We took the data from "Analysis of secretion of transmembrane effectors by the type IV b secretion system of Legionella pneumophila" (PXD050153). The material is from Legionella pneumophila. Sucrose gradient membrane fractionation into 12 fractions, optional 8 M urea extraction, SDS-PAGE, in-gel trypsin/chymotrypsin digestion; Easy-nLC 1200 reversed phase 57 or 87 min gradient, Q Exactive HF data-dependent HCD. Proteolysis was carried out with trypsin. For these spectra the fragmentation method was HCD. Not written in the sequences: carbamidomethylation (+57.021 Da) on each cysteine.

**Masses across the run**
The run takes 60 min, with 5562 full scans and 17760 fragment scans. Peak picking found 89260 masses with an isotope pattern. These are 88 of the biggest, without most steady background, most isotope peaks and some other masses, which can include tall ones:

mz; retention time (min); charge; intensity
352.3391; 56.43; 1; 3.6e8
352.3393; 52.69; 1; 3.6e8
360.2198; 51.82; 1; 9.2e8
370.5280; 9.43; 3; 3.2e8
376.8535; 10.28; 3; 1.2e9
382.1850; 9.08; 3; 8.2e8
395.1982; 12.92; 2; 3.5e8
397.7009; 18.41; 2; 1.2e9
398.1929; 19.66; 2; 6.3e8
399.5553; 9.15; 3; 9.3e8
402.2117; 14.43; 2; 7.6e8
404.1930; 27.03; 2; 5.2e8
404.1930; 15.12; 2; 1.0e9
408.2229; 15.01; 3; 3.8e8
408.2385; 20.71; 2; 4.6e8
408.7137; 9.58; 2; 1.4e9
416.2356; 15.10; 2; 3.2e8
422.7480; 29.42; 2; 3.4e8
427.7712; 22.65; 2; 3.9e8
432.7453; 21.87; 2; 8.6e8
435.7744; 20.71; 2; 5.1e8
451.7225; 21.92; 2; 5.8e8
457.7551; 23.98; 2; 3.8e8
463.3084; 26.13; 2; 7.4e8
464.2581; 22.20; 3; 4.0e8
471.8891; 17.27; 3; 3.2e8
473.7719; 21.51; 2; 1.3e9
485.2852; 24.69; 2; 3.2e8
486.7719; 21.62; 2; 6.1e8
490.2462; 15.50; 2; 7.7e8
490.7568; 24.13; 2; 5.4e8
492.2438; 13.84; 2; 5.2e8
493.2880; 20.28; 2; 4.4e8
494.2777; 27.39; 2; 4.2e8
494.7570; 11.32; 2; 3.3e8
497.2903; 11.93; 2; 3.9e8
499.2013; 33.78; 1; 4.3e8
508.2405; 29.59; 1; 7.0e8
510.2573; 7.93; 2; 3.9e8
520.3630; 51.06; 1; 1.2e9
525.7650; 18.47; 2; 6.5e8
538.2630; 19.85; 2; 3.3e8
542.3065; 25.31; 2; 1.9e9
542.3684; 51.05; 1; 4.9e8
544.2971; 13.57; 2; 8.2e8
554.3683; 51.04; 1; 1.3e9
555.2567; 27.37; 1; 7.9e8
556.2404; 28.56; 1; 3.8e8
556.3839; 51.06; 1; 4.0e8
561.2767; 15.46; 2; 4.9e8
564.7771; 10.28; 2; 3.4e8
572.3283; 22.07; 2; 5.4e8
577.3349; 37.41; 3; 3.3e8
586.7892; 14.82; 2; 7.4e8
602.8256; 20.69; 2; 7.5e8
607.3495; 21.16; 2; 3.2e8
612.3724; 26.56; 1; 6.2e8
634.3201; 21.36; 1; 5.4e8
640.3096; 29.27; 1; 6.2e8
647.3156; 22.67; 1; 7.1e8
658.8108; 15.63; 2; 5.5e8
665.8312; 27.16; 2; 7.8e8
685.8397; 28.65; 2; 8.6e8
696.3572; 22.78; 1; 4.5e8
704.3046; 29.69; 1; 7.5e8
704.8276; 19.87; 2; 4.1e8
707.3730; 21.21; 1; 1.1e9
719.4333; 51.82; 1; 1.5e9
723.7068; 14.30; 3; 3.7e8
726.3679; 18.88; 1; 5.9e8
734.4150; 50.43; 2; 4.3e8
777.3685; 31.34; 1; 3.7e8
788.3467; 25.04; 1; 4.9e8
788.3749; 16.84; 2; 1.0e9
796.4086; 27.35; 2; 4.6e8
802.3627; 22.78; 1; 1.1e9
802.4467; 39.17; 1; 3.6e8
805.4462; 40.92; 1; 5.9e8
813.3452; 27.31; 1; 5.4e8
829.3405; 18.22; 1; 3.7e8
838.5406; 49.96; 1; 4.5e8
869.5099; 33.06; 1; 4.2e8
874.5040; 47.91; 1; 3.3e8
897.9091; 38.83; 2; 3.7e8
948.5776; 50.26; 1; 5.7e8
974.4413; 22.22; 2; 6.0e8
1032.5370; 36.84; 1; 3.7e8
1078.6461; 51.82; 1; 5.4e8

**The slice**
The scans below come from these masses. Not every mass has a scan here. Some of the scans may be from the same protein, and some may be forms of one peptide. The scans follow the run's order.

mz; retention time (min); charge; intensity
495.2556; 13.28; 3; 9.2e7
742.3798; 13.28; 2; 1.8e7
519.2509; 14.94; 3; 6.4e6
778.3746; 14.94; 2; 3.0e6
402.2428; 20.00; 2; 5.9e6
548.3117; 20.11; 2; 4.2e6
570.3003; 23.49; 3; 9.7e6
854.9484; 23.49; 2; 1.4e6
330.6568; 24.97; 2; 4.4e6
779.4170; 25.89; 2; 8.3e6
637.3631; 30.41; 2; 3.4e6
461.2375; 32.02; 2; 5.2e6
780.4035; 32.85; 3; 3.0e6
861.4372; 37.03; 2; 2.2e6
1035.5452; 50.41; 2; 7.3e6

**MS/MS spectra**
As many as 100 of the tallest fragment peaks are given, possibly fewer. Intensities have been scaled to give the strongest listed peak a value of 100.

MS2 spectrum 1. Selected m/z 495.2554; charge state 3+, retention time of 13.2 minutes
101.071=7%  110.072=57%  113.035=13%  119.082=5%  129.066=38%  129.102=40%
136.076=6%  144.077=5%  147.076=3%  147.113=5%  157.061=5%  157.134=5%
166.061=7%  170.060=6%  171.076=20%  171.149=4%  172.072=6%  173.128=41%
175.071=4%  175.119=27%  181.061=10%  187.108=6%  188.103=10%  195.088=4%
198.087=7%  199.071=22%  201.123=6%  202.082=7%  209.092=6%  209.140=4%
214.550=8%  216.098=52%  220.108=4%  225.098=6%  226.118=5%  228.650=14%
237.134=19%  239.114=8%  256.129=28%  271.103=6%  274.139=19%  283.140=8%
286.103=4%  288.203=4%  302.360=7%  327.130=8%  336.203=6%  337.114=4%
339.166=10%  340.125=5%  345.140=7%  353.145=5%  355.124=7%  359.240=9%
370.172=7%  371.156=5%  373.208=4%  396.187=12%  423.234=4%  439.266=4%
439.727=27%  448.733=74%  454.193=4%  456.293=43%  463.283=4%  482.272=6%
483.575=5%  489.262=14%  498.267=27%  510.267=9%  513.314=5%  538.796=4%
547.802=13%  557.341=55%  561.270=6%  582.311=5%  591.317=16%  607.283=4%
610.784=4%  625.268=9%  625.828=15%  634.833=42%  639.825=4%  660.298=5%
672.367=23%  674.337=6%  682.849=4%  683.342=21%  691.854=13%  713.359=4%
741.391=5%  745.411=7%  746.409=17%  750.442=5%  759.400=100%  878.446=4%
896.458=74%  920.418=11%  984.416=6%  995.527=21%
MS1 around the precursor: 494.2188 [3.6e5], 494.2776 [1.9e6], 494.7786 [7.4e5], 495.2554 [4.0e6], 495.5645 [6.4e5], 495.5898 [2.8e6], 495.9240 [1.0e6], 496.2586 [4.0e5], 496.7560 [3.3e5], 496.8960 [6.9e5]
Rank 1: TNSSVVHSDTPAIR 99%
Protein: Large ribosomal subunit protein uL30 (rpmD, Q5ZYM5)
Explained peaks: 110.072 [imm. H] | 147.076 [int SS-CO] | 157.061 [int SS-H2O] | 175.071 [int SS] | 175.119 [y1] | 187.108 [int SV] | 188.103 [a2] | 198.087 [b2-H2O] | 199.071 [b2-NH3] | 202.082 [int NS] | 209.140 [int VH-CO] | 216.098 [b2] | 225.098 [int HS] | 228.650 [y4++] | 237.134 [int VH] | 256.129 [int SSV-H2O] | 274.139 [int SSV] | 286.103 [b3-NH3] | 288.203 [y2] | 336.203 [int VVH] | 340.125 [int HSD] | 359.240 [y3] | 373.208 [int SSVV] | 423.234 [int SVVH] | 439.266 [y4-NH3] | 439.727 [y8-H2O++] | 448.733 [y8++] | 456.293 [y4] | 489.262 [y9-H2O++] | 498.267 [y9++] | 538.796 [y10-H2O++] | 547.802 [y10++] | 557.341 [y5] | 582.311 [y11-H2O++] | 591.317 [y11++] | 625.828 [y12-H2O++] | 634.833 [y12++] | 672.367 [y6] | 682.849 [y13-H2O++] | 683.342 [y13-NH3++] | 691.854 [y13++] | 741.391 [y7-H2O] | 759.400 [y7] | 878.446 [y8-H2O] | 896.458 [y8] | 995.527 [y9]

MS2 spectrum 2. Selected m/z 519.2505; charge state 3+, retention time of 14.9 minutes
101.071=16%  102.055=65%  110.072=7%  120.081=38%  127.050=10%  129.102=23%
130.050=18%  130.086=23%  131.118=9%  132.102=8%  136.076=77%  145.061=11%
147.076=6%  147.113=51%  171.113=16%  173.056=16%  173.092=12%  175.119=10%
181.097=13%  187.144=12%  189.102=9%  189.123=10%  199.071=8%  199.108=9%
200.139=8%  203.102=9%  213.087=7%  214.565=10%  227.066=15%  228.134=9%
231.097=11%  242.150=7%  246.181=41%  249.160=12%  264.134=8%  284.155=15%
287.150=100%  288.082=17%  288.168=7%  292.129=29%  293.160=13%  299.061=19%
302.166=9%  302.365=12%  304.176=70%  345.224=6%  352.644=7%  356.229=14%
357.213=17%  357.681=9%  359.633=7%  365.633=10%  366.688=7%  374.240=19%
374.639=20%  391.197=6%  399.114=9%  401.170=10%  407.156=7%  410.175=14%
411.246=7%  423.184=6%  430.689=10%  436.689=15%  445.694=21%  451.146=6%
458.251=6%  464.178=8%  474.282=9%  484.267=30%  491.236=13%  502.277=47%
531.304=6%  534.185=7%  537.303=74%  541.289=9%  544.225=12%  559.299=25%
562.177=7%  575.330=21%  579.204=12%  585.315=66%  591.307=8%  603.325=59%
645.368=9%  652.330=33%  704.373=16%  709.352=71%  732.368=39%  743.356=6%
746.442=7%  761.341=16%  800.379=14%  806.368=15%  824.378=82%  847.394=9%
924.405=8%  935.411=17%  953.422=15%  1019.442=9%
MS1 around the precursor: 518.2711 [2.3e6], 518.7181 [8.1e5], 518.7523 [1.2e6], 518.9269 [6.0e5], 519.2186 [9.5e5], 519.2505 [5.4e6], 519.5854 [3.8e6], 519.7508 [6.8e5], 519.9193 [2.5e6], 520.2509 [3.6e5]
Rank 1: FRPTTEDGDYQVK 99%
Protein: Translation initiation factor IF-3 (infC, Q5X1H4)
Explained peaks: 101.071 [imm. Q] | 102.055 [imm. E] | 120.081 [imm. F] | 129.102 [y1-H2O] | 130.086 [y1-NH3] | 136.076 [imm. Y] | 145.061 [int DG-CO] | 147.113 [y1] | 171.113 [int PT-CO] | 173.056 [int DG] | 181.097 [int PT-H2O] | 199.108 [int PT] | 200.139 [int QV-CO] | 203.102 [int TT] | 213.087 [int TE-H2O] | 228.134 [int QV] | 231.097 [int TE] | 246.181 [y2] | 264.134 [int YQ-CO] | 287.150 [b2-NH3] | 288.082 [int DGD] | 292.129 [int YQ] | 293.160 [b5-H2O++] | 302.166 [b5++] | 304.176 [b2] | 356.229 [y3-H2O] | 357.213 [y3-NH3] | 357.681 [b6-H2O++] | 366.688 [b6++] | 374.240 [y3] | 391.197 [int YQV] | 407.156 [int DYQ] | 451.146 [int DGDY] | 464.178 [int GDYQ] | 474.282 [a4] | 484.267 [b4-H2O] | 502.277 [b4] | 537.303 [y4] | 544.225 [int PTTED] | 575.330 [a5] | 585.315 [b5-H2O] | 603.325 [b5] | 652.330 [y5] | 704.373 [a6] | 709.352 [y6] | 732.368 [b6] | 806.368 [y7-H2O] | 824.378 [y7] | 847.394 [b7] | 935.411 [y8-H2O] | 953.422 [y8] | 1019.442 [b9]

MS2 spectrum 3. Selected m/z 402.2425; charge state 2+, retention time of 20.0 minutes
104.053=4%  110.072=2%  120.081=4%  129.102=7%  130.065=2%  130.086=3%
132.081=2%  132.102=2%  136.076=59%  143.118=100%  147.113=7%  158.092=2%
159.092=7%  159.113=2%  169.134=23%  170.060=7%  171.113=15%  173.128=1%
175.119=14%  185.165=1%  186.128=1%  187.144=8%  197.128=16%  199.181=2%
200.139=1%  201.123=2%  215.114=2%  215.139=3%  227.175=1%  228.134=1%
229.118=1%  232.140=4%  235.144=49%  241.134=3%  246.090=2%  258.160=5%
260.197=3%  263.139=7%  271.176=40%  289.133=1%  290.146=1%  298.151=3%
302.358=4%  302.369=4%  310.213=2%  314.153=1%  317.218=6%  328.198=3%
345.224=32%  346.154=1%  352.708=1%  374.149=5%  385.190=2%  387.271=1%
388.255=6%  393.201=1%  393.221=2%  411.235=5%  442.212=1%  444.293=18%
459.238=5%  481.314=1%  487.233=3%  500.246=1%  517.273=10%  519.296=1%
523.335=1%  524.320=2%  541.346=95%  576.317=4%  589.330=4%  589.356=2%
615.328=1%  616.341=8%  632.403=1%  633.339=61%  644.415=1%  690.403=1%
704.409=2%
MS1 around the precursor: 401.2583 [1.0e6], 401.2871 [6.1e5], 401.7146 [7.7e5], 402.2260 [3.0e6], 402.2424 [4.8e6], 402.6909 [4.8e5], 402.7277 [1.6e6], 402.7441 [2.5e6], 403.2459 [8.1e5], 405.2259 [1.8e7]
Rank 1: VYPVIGR 99%
Protein: MFS transporter (JBK99_03400, A0A4T1ZNK9)
Explained peaks: 136.076 [imm. Y] | 143.118 [int IG-CO] | 158.092 [y1-NH3] | 169.134 [int PV-CO] | 171.113 [int IG] | 175.119 [y1] | 197.128 [int PV] | 215.114 [y2-NH3] | 232.140 [y2] | 235.144 [a2] | 263.139 [b2] | 271.176 [y5++] | 310.213 [int PVI] | 328.198 [y3-NH3] | 345.224 [y3] | 352.708 [y6++] | 444.293 [y4] | 524.320 [y5-NH3] | 541.346 [y5] | 704.409 [y6]

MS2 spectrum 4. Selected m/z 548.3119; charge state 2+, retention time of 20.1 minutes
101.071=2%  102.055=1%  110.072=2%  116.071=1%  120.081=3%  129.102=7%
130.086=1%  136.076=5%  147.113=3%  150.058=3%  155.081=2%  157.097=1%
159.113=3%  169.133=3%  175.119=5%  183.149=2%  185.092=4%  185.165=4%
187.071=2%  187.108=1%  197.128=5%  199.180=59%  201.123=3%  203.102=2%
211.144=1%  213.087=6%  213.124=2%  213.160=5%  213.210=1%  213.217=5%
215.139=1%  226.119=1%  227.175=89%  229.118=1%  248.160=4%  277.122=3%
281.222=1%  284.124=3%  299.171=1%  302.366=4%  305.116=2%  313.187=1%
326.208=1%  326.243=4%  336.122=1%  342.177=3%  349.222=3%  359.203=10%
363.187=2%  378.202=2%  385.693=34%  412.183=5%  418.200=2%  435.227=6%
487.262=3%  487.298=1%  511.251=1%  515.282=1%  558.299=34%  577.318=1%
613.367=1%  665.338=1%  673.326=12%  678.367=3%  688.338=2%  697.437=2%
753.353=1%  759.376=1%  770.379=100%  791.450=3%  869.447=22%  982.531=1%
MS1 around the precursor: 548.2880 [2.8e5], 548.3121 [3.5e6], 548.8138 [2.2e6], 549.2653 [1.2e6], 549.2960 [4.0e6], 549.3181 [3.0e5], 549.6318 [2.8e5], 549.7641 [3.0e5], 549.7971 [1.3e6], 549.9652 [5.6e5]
Rank 1: LIVPDAQPSR 99%
Protein: MFS transporter (JBK99_03400, A0A4T1ZNK9)
Explained peaks: 101.071 [imm. Q] | 157.097 [int PS-CO] | 169.133 [int VP-CO] | 175.119 [y1] | 185.092 [int PS] | 185.165 [int IV-CO] | 187.071 [int DA] | 197.128 [int VP] | 199.180 [a2] | 213.087 [int PD] | 213.160 [int IV] | 226.119 [int QP] | 227.175 [b2] | 284.124 [int PDA] | 326.243 [b3] | 342.177 [y3-NH3] | 359.203 [y3] | 385.693 [y7++] | 412.183 [int PDAQ] | 435.227 [y8++] | 487.262 [y4] | 558.299 [y5] | 673.326 [y6] | 753.353 [y7-NH3] | 770.379 [y7] | 869.447 [y8] | 982.531 [y9]

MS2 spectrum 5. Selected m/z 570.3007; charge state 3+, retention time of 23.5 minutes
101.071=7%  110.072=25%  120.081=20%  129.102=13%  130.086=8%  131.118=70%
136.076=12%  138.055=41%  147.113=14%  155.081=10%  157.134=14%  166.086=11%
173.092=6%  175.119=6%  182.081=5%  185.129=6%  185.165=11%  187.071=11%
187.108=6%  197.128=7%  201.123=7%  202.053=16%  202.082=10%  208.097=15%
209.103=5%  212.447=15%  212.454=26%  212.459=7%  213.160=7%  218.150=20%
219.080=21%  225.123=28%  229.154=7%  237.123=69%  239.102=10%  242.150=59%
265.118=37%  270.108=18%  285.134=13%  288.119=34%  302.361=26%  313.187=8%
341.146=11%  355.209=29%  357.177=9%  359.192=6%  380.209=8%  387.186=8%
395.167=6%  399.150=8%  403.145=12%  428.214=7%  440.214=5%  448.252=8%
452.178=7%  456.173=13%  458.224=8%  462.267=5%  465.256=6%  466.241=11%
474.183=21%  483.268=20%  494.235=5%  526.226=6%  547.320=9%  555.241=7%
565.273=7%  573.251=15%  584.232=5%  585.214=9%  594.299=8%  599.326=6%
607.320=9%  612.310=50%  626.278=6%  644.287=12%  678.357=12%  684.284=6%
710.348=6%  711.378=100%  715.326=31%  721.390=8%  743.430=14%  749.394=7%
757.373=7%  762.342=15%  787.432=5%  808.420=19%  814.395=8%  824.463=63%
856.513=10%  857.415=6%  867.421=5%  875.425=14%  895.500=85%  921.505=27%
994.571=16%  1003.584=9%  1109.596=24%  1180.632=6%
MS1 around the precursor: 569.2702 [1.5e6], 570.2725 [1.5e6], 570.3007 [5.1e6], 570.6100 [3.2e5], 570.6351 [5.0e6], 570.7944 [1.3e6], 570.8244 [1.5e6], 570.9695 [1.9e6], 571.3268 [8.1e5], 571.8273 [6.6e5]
Rank 1: LQADTADVAIVEQHAK 99%
Protein: a variant or close relative of Translation initiation factor IF-3 (infC, Q5X1H4)
Explained peaks: 101.071 [imm. Q] | 110.072 [imm. H] | 129.102 [y1-H2O] | 130.086 [y1-NH3] | 147.113 [y1] | 201.123 [y2-NH3] | 218.150 [y2] | 225.123 [b2-NH3] | 242.150 [b2] | 270.108 [int ADT-H2O] | 288.119 [int ADT] | 313.187 [b3] | 355.209 [y3] | 357.177 [int VEQ] | 387.186 [int TADV] | 395.167 [int EQH] | 403.145 [int DTAD] | 428.214 [b4] | 448.252 [y8++] | 465.256 [y4-H2O] | 466.241 [y4-NH3] | 483.268 [y4] | 494.235 [int VEQH] | 594.299 [y5-H2O] | 612.310 [y5] | 711.378 [y6] | 715.326 [b7] | 814.395 [b8] | 824.463 [y7] | 867.421 [b9-H2O] | 895.500 [y8] | 994.571 [y9] | 1109.596 [y10] | 1180.632 [y11]

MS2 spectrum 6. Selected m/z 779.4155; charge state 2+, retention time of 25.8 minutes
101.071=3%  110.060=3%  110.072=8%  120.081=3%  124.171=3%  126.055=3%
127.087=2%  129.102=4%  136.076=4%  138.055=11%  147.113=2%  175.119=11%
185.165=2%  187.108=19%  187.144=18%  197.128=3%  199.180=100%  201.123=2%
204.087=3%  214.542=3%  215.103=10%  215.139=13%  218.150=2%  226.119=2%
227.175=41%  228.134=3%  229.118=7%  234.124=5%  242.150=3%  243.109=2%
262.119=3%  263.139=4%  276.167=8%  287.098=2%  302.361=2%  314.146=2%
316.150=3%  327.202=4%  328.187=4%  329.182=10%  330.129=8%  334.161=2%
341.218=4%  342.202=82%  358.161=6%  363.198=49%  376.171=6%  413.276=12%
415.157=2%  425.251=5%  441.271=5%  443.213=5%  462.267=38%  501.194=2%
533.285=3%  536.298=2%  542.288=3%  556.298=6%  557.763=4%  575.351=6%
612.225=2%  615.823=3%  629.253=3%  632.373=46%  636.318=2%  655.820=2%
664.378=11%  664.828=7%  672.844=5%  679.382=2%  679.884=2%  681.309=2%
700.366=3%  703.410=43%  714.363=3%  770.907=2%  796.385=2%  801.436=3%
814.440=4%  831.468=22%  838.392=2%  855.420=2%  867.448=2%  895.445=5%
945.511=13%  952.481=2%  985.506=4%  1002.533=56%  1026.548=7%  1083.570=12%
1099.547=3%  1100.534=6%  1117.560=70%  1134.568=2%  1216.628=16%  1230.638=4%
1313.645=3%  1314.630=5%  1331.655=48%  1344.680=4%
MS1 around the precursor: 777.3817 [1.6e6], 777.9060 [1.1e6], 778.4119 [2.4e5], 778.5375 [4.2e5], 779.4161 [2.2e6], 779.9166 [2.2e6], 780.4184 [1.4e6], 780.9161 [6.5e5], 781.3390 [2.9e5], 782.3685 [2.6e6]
Rank 1: LIDVDGNQAGIVSTR 99%
Protein: Translation initiation factor IF-3 (infC, Q5X1H4)
Explained peaks: 101.071 [imm. Q] | 175.119 [y1] | 187.108 [int VS] | 199.180 [a2] | 201.123 [int ID-CO] | 215.103 [int DV] | 227.175 [b2] | 229.118 [int ID] | 242.150 [int AGI] | 243.109 [int NQ] | 276.167 [y2] | 287.098 [int DGN] | 314.146 [int NQA] | 328.187 [int IDV] | 330.129 [int DVD] | 341.218 [int AGIV] | 342.202 [b3] | 363.198 [y3] | 413.276 [a4] | 415.157 [int DGNQ] | 441.271 [b4] | 443.213 [int IDVD] | 462.267 [y4] | 556.298 [b5] | 575.351 [y5] | 632.373 [y6] | 703.410 [y7] | 714.363 [y14-NH3++] | 770.907 [precursor-NH3++] | 814.440 [y8-NH3] | 831.468 [y8] | 838.392 [b8-NH3] | 855.420 [b8] | 945.511 [y9] | 985.506 [y10-NH3] | 1002.533 [y10] | 1099.547 [y11-H2O] | 1100.534 [y11-NH3] | 1117.560 [y11] | 1216.628 [y12] | 1313.645 [y13-H2O] | 1314.630 [y13-NH3] | 1331.655 [y13]

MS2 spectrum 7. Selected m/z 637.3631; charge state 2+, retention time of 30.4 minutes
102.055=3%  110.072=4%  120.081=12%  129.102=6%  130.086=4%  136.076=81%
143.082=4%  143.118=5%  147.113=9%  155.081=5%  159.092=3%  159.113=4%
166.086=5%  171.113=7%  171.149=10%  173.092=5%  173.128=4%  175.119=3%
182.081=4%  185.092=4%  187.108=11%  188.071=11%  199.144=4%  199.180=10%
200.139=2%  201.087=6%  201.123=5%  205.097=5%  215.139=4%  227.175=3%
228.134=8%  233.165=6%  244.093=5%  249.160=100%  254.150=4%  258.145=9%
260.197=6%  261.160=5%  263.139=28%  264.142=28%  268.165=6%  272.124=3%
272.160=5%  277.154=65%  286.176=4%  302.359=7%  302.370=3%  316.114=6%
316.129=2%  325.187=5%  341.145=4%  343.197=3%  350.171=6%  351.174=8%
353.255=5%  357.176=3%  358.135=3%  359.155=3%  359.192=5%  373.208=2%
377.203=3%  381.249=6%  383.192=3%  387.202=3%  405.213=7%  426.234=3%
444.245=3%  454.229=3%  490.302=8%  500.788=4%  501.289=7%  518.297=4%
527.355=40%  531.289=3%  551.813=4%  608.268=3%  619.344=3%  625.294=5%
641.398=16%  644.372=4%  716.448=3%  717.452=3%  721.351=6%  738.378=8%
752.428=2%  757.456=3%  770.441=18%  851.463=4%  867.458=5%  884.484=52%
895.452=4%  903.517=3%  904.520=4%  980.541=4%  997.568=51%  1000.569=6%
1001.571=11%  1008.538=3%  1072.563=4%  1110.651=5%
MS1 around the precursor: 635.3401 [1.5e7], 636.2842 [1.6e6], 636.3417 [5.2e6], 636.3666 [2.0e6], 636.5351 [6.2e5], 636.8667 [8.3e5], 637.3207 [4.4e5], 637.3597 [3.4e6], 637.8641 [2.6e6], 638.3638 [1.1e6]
Rank 1: YLINENPGLIK 99%
Protein: TolC family protein (O6C86_13570, A0AAP3HG09)
Explained peaks: 102.055 [imm. E] | 129.102 [y1-H2O] | 130.086 [y1-NH3] | 136.076 [imm. Y] | 143.118 [int GL-CO] | 147.113 [y1] | 155.081 [int PG] | 171.113 [int GL] | 199.180 [int LI-CO] | 200.139 [int IN-CO] | 227.175 [int LI] | 228.134 [int IN] | 244.093 [int NE] | 249.160 [a2] | 260.197 [y2] | 268.165 [int PGL] | 277.154 [b2] | 341.145 [int ENP] | 357.176 [int INE] | 358.135 [int NEN] | 381.249 [int PGLI] | 527.355 [y5] | 641.398 [y6] | 752.428 [y7-H2O] | 770.441 [y7] | 867.458 [y8-NH3] | 884.484 [y8] | 980.541 [y9-NH3] | 997.568 [y9] | 1110.651 [y10]

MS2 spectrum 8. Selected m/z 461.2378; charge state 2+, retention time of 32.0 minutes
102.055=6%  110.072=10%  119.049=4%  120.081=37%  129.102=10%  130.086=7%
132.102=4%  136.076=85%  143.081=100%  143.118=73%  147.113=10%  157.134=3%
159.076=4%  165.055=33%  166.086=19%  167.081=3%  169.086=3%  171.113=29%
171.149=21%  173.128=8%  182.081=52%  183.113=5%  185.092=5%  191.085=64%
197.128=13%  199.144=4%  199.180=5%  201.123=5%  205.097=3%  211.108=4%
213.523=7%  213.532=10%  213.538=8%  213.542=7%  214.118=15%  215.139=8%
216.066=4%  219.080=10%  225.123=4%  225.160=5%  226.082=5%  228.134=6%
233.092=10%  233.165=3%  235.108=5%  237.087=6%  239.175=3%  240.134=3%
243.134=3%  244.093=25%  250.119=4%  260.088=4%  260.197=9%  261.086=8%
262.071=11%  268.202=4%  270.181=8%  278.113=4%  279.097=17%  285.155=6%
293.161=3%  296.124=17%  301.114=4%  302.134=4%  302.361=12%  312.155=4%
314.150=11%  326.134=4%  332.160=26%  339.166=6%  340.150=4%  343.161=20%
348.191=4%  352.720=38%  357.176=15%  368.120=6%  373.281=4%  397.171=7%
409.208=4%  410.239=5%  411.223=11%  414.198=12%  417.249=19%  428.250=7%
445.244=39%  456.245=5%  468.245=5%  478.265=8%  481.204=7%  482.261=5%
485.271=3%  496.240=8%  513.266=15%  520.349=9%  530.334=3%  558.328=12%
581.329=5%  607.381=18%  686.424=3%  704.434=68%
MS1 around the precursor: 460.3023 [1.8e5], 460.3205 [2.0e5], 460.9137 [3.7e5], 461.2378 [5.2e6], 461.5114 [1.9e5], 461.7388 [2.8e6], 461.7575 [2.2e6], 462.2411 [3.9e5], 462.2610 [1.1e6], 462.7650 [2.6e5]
Rank 1: GLVNEINY 45%
Protein: Large ribosomal subunit protein uL30 (rpmD, Q5ZYM5), if the peptide is right
Explained peaks: 102.055 [imm. E] | 136.076 [imm. Y] | 143.118 [a2] | 171.113 [b2] | 182.081 [y1] | 270.181 [b3] | 278.113 [y2-H2O] | 279.097 [y2-NH3] | 296.124 [y2] | 339.166 [int NEI-H2O] | 343.161 [int VNE] | 357.176 [int NEI] | 409.208 [y3] | 456.245 [int LVNE] | 485.271 [a5] | 496.240 [b5-NH3] | 513.266 [b5]

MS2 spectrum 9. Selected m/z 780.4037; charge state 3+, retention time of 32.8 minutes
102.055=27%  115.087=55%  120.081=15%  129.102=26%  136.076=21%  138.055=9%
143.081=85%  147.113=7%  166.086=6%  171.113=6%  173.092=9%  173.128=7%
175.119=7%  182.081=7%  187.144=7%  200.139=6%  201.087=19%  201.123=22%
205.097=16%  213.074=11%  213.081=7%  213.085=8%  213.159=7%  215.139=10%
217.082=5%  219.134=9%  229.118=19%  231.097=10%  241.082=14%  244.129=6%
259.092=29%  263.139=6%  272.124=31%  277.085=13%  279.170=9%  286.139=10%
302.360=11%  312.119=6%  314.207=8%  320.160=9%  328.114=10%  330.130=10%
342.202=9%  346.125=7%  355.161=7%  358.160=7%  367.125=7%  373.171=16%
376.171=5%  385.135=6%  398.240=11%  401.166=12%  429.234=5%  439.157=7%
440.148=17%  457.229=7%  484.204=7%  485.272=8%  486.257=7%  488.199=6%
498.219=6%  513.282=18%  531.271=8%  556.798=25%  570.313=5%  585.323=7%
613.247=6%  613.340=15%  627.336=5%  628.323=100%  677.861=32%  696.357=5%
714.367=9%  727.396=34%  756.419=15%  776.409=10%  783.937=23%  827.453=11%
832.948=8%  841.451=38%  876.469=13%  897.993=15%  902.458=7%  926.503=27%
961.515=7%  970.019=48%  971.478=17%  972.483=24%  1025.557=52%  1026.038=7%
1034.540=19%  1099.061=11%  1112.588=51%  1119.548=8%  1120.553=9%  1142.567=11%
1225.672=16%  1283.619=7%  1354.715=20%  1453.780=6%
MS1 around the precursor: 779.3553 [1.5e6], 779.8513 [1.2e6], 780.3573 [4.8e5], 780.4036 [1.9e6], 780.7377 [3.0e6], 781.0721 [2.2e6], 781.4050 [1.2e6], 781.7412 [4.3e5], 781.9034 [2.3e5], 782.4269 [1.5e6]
Rank 1: AAEESGLDLVEISPTAKPPVCR 99%
Protein: Translation initiation factor IF-3 (infC, Q5X1H4)
Explained peaks: 102.055 [imm. E] | 115.087 [a2] | 143.081 [b2] | 171.113 [int GL] | 173.092 [int TA] | 173.128 [int IS-CO] | 175.119 [y1] | 200.139 [int AK] | 201.087 [int AE] | 201.123 [int IS] | 213.159 [int LV] | 217.082 [int ES] | 229.118 [int LD] | 231.097 [int EE-CO] | 241.082 [int EE-H2O] | 244.129 [a3] | 259.092 [int EE] | 272.124 [b3] | 286.139 [int GLD] | 312.119 [int AEE-H2O] | 328.114 [int EES-H2O] | 330.130 [int AEE] | 342.202 [int LDL] | 346.125 [int EES] | 373.171 [a4] | 398.240 [int PTAK] | 401.166 [b4] | 429.234 [int VEIS] | 457.229 [int DLVE] | 488.199 [b5] | 513.282 [y9++] | 531.271 [y4] | 556.798 [y10++] | 613.340 [y11++] | 628.323 [y5] | 677.861 [y12++] | 727.396 [y13++] | 756.419 [y6] | 783.937 [y14++] | 827.453 [y7] | 841.451 [y15++] | 897.993 [y16++] | 926.503 [y17++] | 961.515 [y18-NH3++] | 970.019 [y18++] | 1025.557 [y9] | 1034.540 [y19++] | 1099.061 [y20++] | 1112.588 [y10] | 1225.672 [y11] | 1354.715 [y12] | 1453.780 [y13]

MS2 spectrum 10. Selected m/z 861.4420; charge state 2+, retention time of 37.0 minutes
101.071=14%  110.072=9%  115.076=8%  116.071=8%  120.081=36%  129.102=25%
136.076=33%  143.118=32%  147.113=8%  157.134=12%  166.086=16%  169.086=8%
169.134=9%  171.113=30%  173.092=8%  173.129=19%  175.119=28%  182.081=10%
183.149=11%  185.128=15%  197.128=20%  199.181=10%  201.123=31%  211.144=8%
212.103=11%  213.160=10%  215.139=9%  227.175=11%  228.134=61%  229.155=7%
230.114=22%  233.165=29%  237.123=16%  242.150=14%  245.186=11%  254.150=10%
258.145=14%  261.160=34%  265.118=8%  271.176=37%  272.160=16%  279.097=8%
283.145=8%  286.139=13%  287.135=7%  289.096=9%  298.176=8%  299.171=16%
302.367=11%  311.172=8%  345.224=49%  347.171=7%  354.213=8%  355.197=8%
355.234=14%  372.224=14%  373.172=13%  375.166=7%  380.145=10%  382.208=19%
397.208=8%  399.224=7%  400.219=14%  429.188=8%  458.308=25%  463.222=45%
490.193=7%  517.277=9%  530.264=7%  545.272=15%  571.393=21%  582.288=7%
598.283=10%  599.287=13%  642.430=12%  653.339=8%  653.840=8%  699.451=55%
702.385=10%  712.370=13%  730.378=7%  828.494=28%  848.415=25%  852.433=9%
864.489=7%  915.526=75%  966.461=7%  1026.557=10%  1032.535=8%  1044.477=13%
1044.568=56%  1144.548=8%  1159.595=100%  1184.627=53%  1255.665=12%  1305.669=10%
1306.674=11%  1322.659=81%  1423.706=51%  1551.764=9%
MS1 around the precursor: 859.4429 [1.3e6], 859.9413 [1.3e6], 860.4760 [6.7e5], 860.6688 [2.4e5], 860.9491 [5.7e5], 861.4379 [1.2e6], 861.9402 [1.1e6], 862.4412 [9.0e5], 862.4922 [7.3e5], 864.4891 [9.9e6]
Rank 1: GLGATYDESEGALLGIR 99%
Protein: Type 4 adapter protein IcmS (icmS, Q5ZYD0)
Explained peaks: 136.076 [imm. Y] | 143.118 [a2] | 157.134 [int AL-CO] | 171.113 [b2] | 173.092 [int AT] | 175.119 [y1] | 185.128 [int AL] | 199.181 [int LL-CO] | 212.103 [int GAT-H2O] | 227.175 [int LL] | 228.134 [b3] | 230.114 [int GAT] | 237.123 [int TY-CO] | 242.150 [int LGA] | 265.118 [int TY] | 271.176 [y2-NH3] | 279.097 [int YD] | 299.171 [b4] | 345.224 [y3] | 355.234 [int GALL] | 372.224 [a5] | 380.145 [int TYD] | 382.208 [b5-H2O] | 400.219 [b5] | 458.308 [y4] | 545.272 [b6-H2O] | 571.393 [y5] | 642.430 [y6] | 699.451 [y7] | 828.494 [y8] | 852.433 [precursor-H2O++] | 915.526 [y9] | 1026.557 [y10-H2O] | 1044.568 [y10] | 1159.595 [y11] | 1322.659 [y12] | 1423.706 [y13] | 1551.764 [y15]

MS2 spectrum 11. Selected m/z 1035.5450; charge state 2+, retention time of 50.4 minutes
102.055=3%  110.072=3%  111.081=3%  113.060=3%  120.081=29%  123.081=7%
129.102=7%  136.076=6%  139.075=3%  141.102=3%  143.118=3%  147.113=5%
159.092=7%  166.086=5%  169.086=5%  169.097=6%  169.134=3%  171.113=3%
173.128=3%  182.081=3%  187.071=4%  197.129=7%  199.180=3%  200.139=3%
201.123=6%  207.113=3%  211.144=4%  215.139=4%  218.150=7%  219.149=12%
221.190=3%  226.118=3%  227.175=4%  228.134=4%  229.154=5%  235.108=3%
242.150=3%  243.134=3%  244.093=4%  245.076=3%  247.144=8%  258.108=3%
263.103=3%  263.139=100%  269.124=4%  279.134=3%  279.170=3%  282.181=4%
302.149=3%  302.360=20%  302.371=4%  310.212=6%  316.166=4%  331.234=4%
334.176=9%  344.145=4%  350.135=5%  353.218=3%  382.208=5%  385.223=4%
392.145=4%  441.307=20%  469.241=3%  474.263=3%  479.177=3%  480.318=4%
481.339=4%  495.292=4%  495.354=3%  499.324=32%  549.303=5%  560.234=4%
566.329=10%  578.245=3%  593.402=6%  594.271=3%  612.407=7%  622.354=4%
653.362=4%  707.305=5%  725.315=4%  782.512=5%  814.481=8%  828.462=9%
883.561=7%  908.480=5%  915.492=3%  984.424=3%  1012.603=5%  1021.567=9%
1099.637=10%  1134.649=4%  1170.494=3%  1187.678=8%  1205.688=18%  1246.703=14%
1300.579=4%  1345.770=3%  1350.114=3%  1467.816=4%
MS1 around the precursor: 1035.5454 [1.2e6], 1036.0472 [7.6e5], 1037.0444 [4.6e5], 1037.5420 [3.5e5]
Rank 1: FVSFDEVFSETGLLPAIAK 99%
Protein: Type 4 adapter protein IcmS (icmS, Q5ZYD0)
Explained peaks: 102.055 [imm. E] | 120.081 [imm. F] | 129.102 [y1-H2O] | 147.113 [y1] | 200.139 [y2-H2O] | 201.123 [y2-NH3] | 218.150 [y2] | 219.149 [a2] | 247.144 [b2] | 282.181 [int LPA] | 316.166 [b3-H2O] | 331.234 [y3] | 334.176 [b3] | 344.145 [int DEV] | 350.135 [int SFD] | 353.218 [int PAIA] | 392.145 [int FDE] | 479.177 [int SFDE] | 499.324 [y5] | 612.407 [y6] | 707.305 [b6-H2O] | 725.315 [b6] | 782.512 [y8] | 883.561 [y9] | 1012.603 [y10] | 1099.637 [y11] | 1246.703 [y12] | 1345.770 [y13]

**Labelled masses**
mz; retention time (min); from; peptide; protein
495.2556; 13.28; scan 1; TNSSVVHSDTPAIR; rpmD
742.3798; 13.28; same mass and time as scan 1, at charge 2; TNSSVVHSDTPAIR; rpmD
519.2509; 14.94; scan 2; FRPTTEDGDYQVK; infC
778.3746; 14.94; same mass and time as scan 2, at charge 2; FRPTTEDGDYQVK; infC
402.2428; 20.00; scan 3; VYPVIGR; MFS transporter (A0A4T1ZNK9)
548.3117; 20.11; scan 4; LIVPDAQPSR; MFS transporter (A0A4T1ZNK9)
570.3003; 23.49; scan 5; LQADTADVAIVEQHAK; a variant or close relative of infC
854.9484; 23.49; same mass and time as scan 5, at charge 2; LQADTADVAIVEQHAK; a variant or close relative of infC
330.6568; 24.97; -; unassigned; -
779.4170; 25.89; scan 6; LIDVDGNQAGIVSTR; infC
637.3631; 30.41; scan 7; YLINENPGLIK; TolC family protein (A0AAP3HG09)
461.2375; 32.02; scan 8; GLVNEINY (only a guess); rpmD, if the peptide is right
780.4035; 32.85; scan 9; AAEESGLDLVEISPTAKPPVCR; infC
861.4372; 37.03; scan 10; GLGATYDESEGALLGIR; icmS
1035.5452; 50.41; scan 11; FVSFDEVFSETGLLPAIAK; icmS

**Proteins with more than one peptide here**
- Scans 2, 5, 6 and 9: 4 peptides of Translation initiation factor IF-3 (infC, Q5X1H4) or of its close relatives.
- Scans 3 and 4: 2 peptides of MFS transporter (JBK99_03400, A0A4T1ZNK9). These scans cover residues 110-116 and 194-203 of its 421 residues.
- Scans 10 and 11: 2 peptides of Type 4 adapter protein IcmS (icmS, Q5ZYD0). These scans cover residues 26-44 and 57-73 of its 114 residues.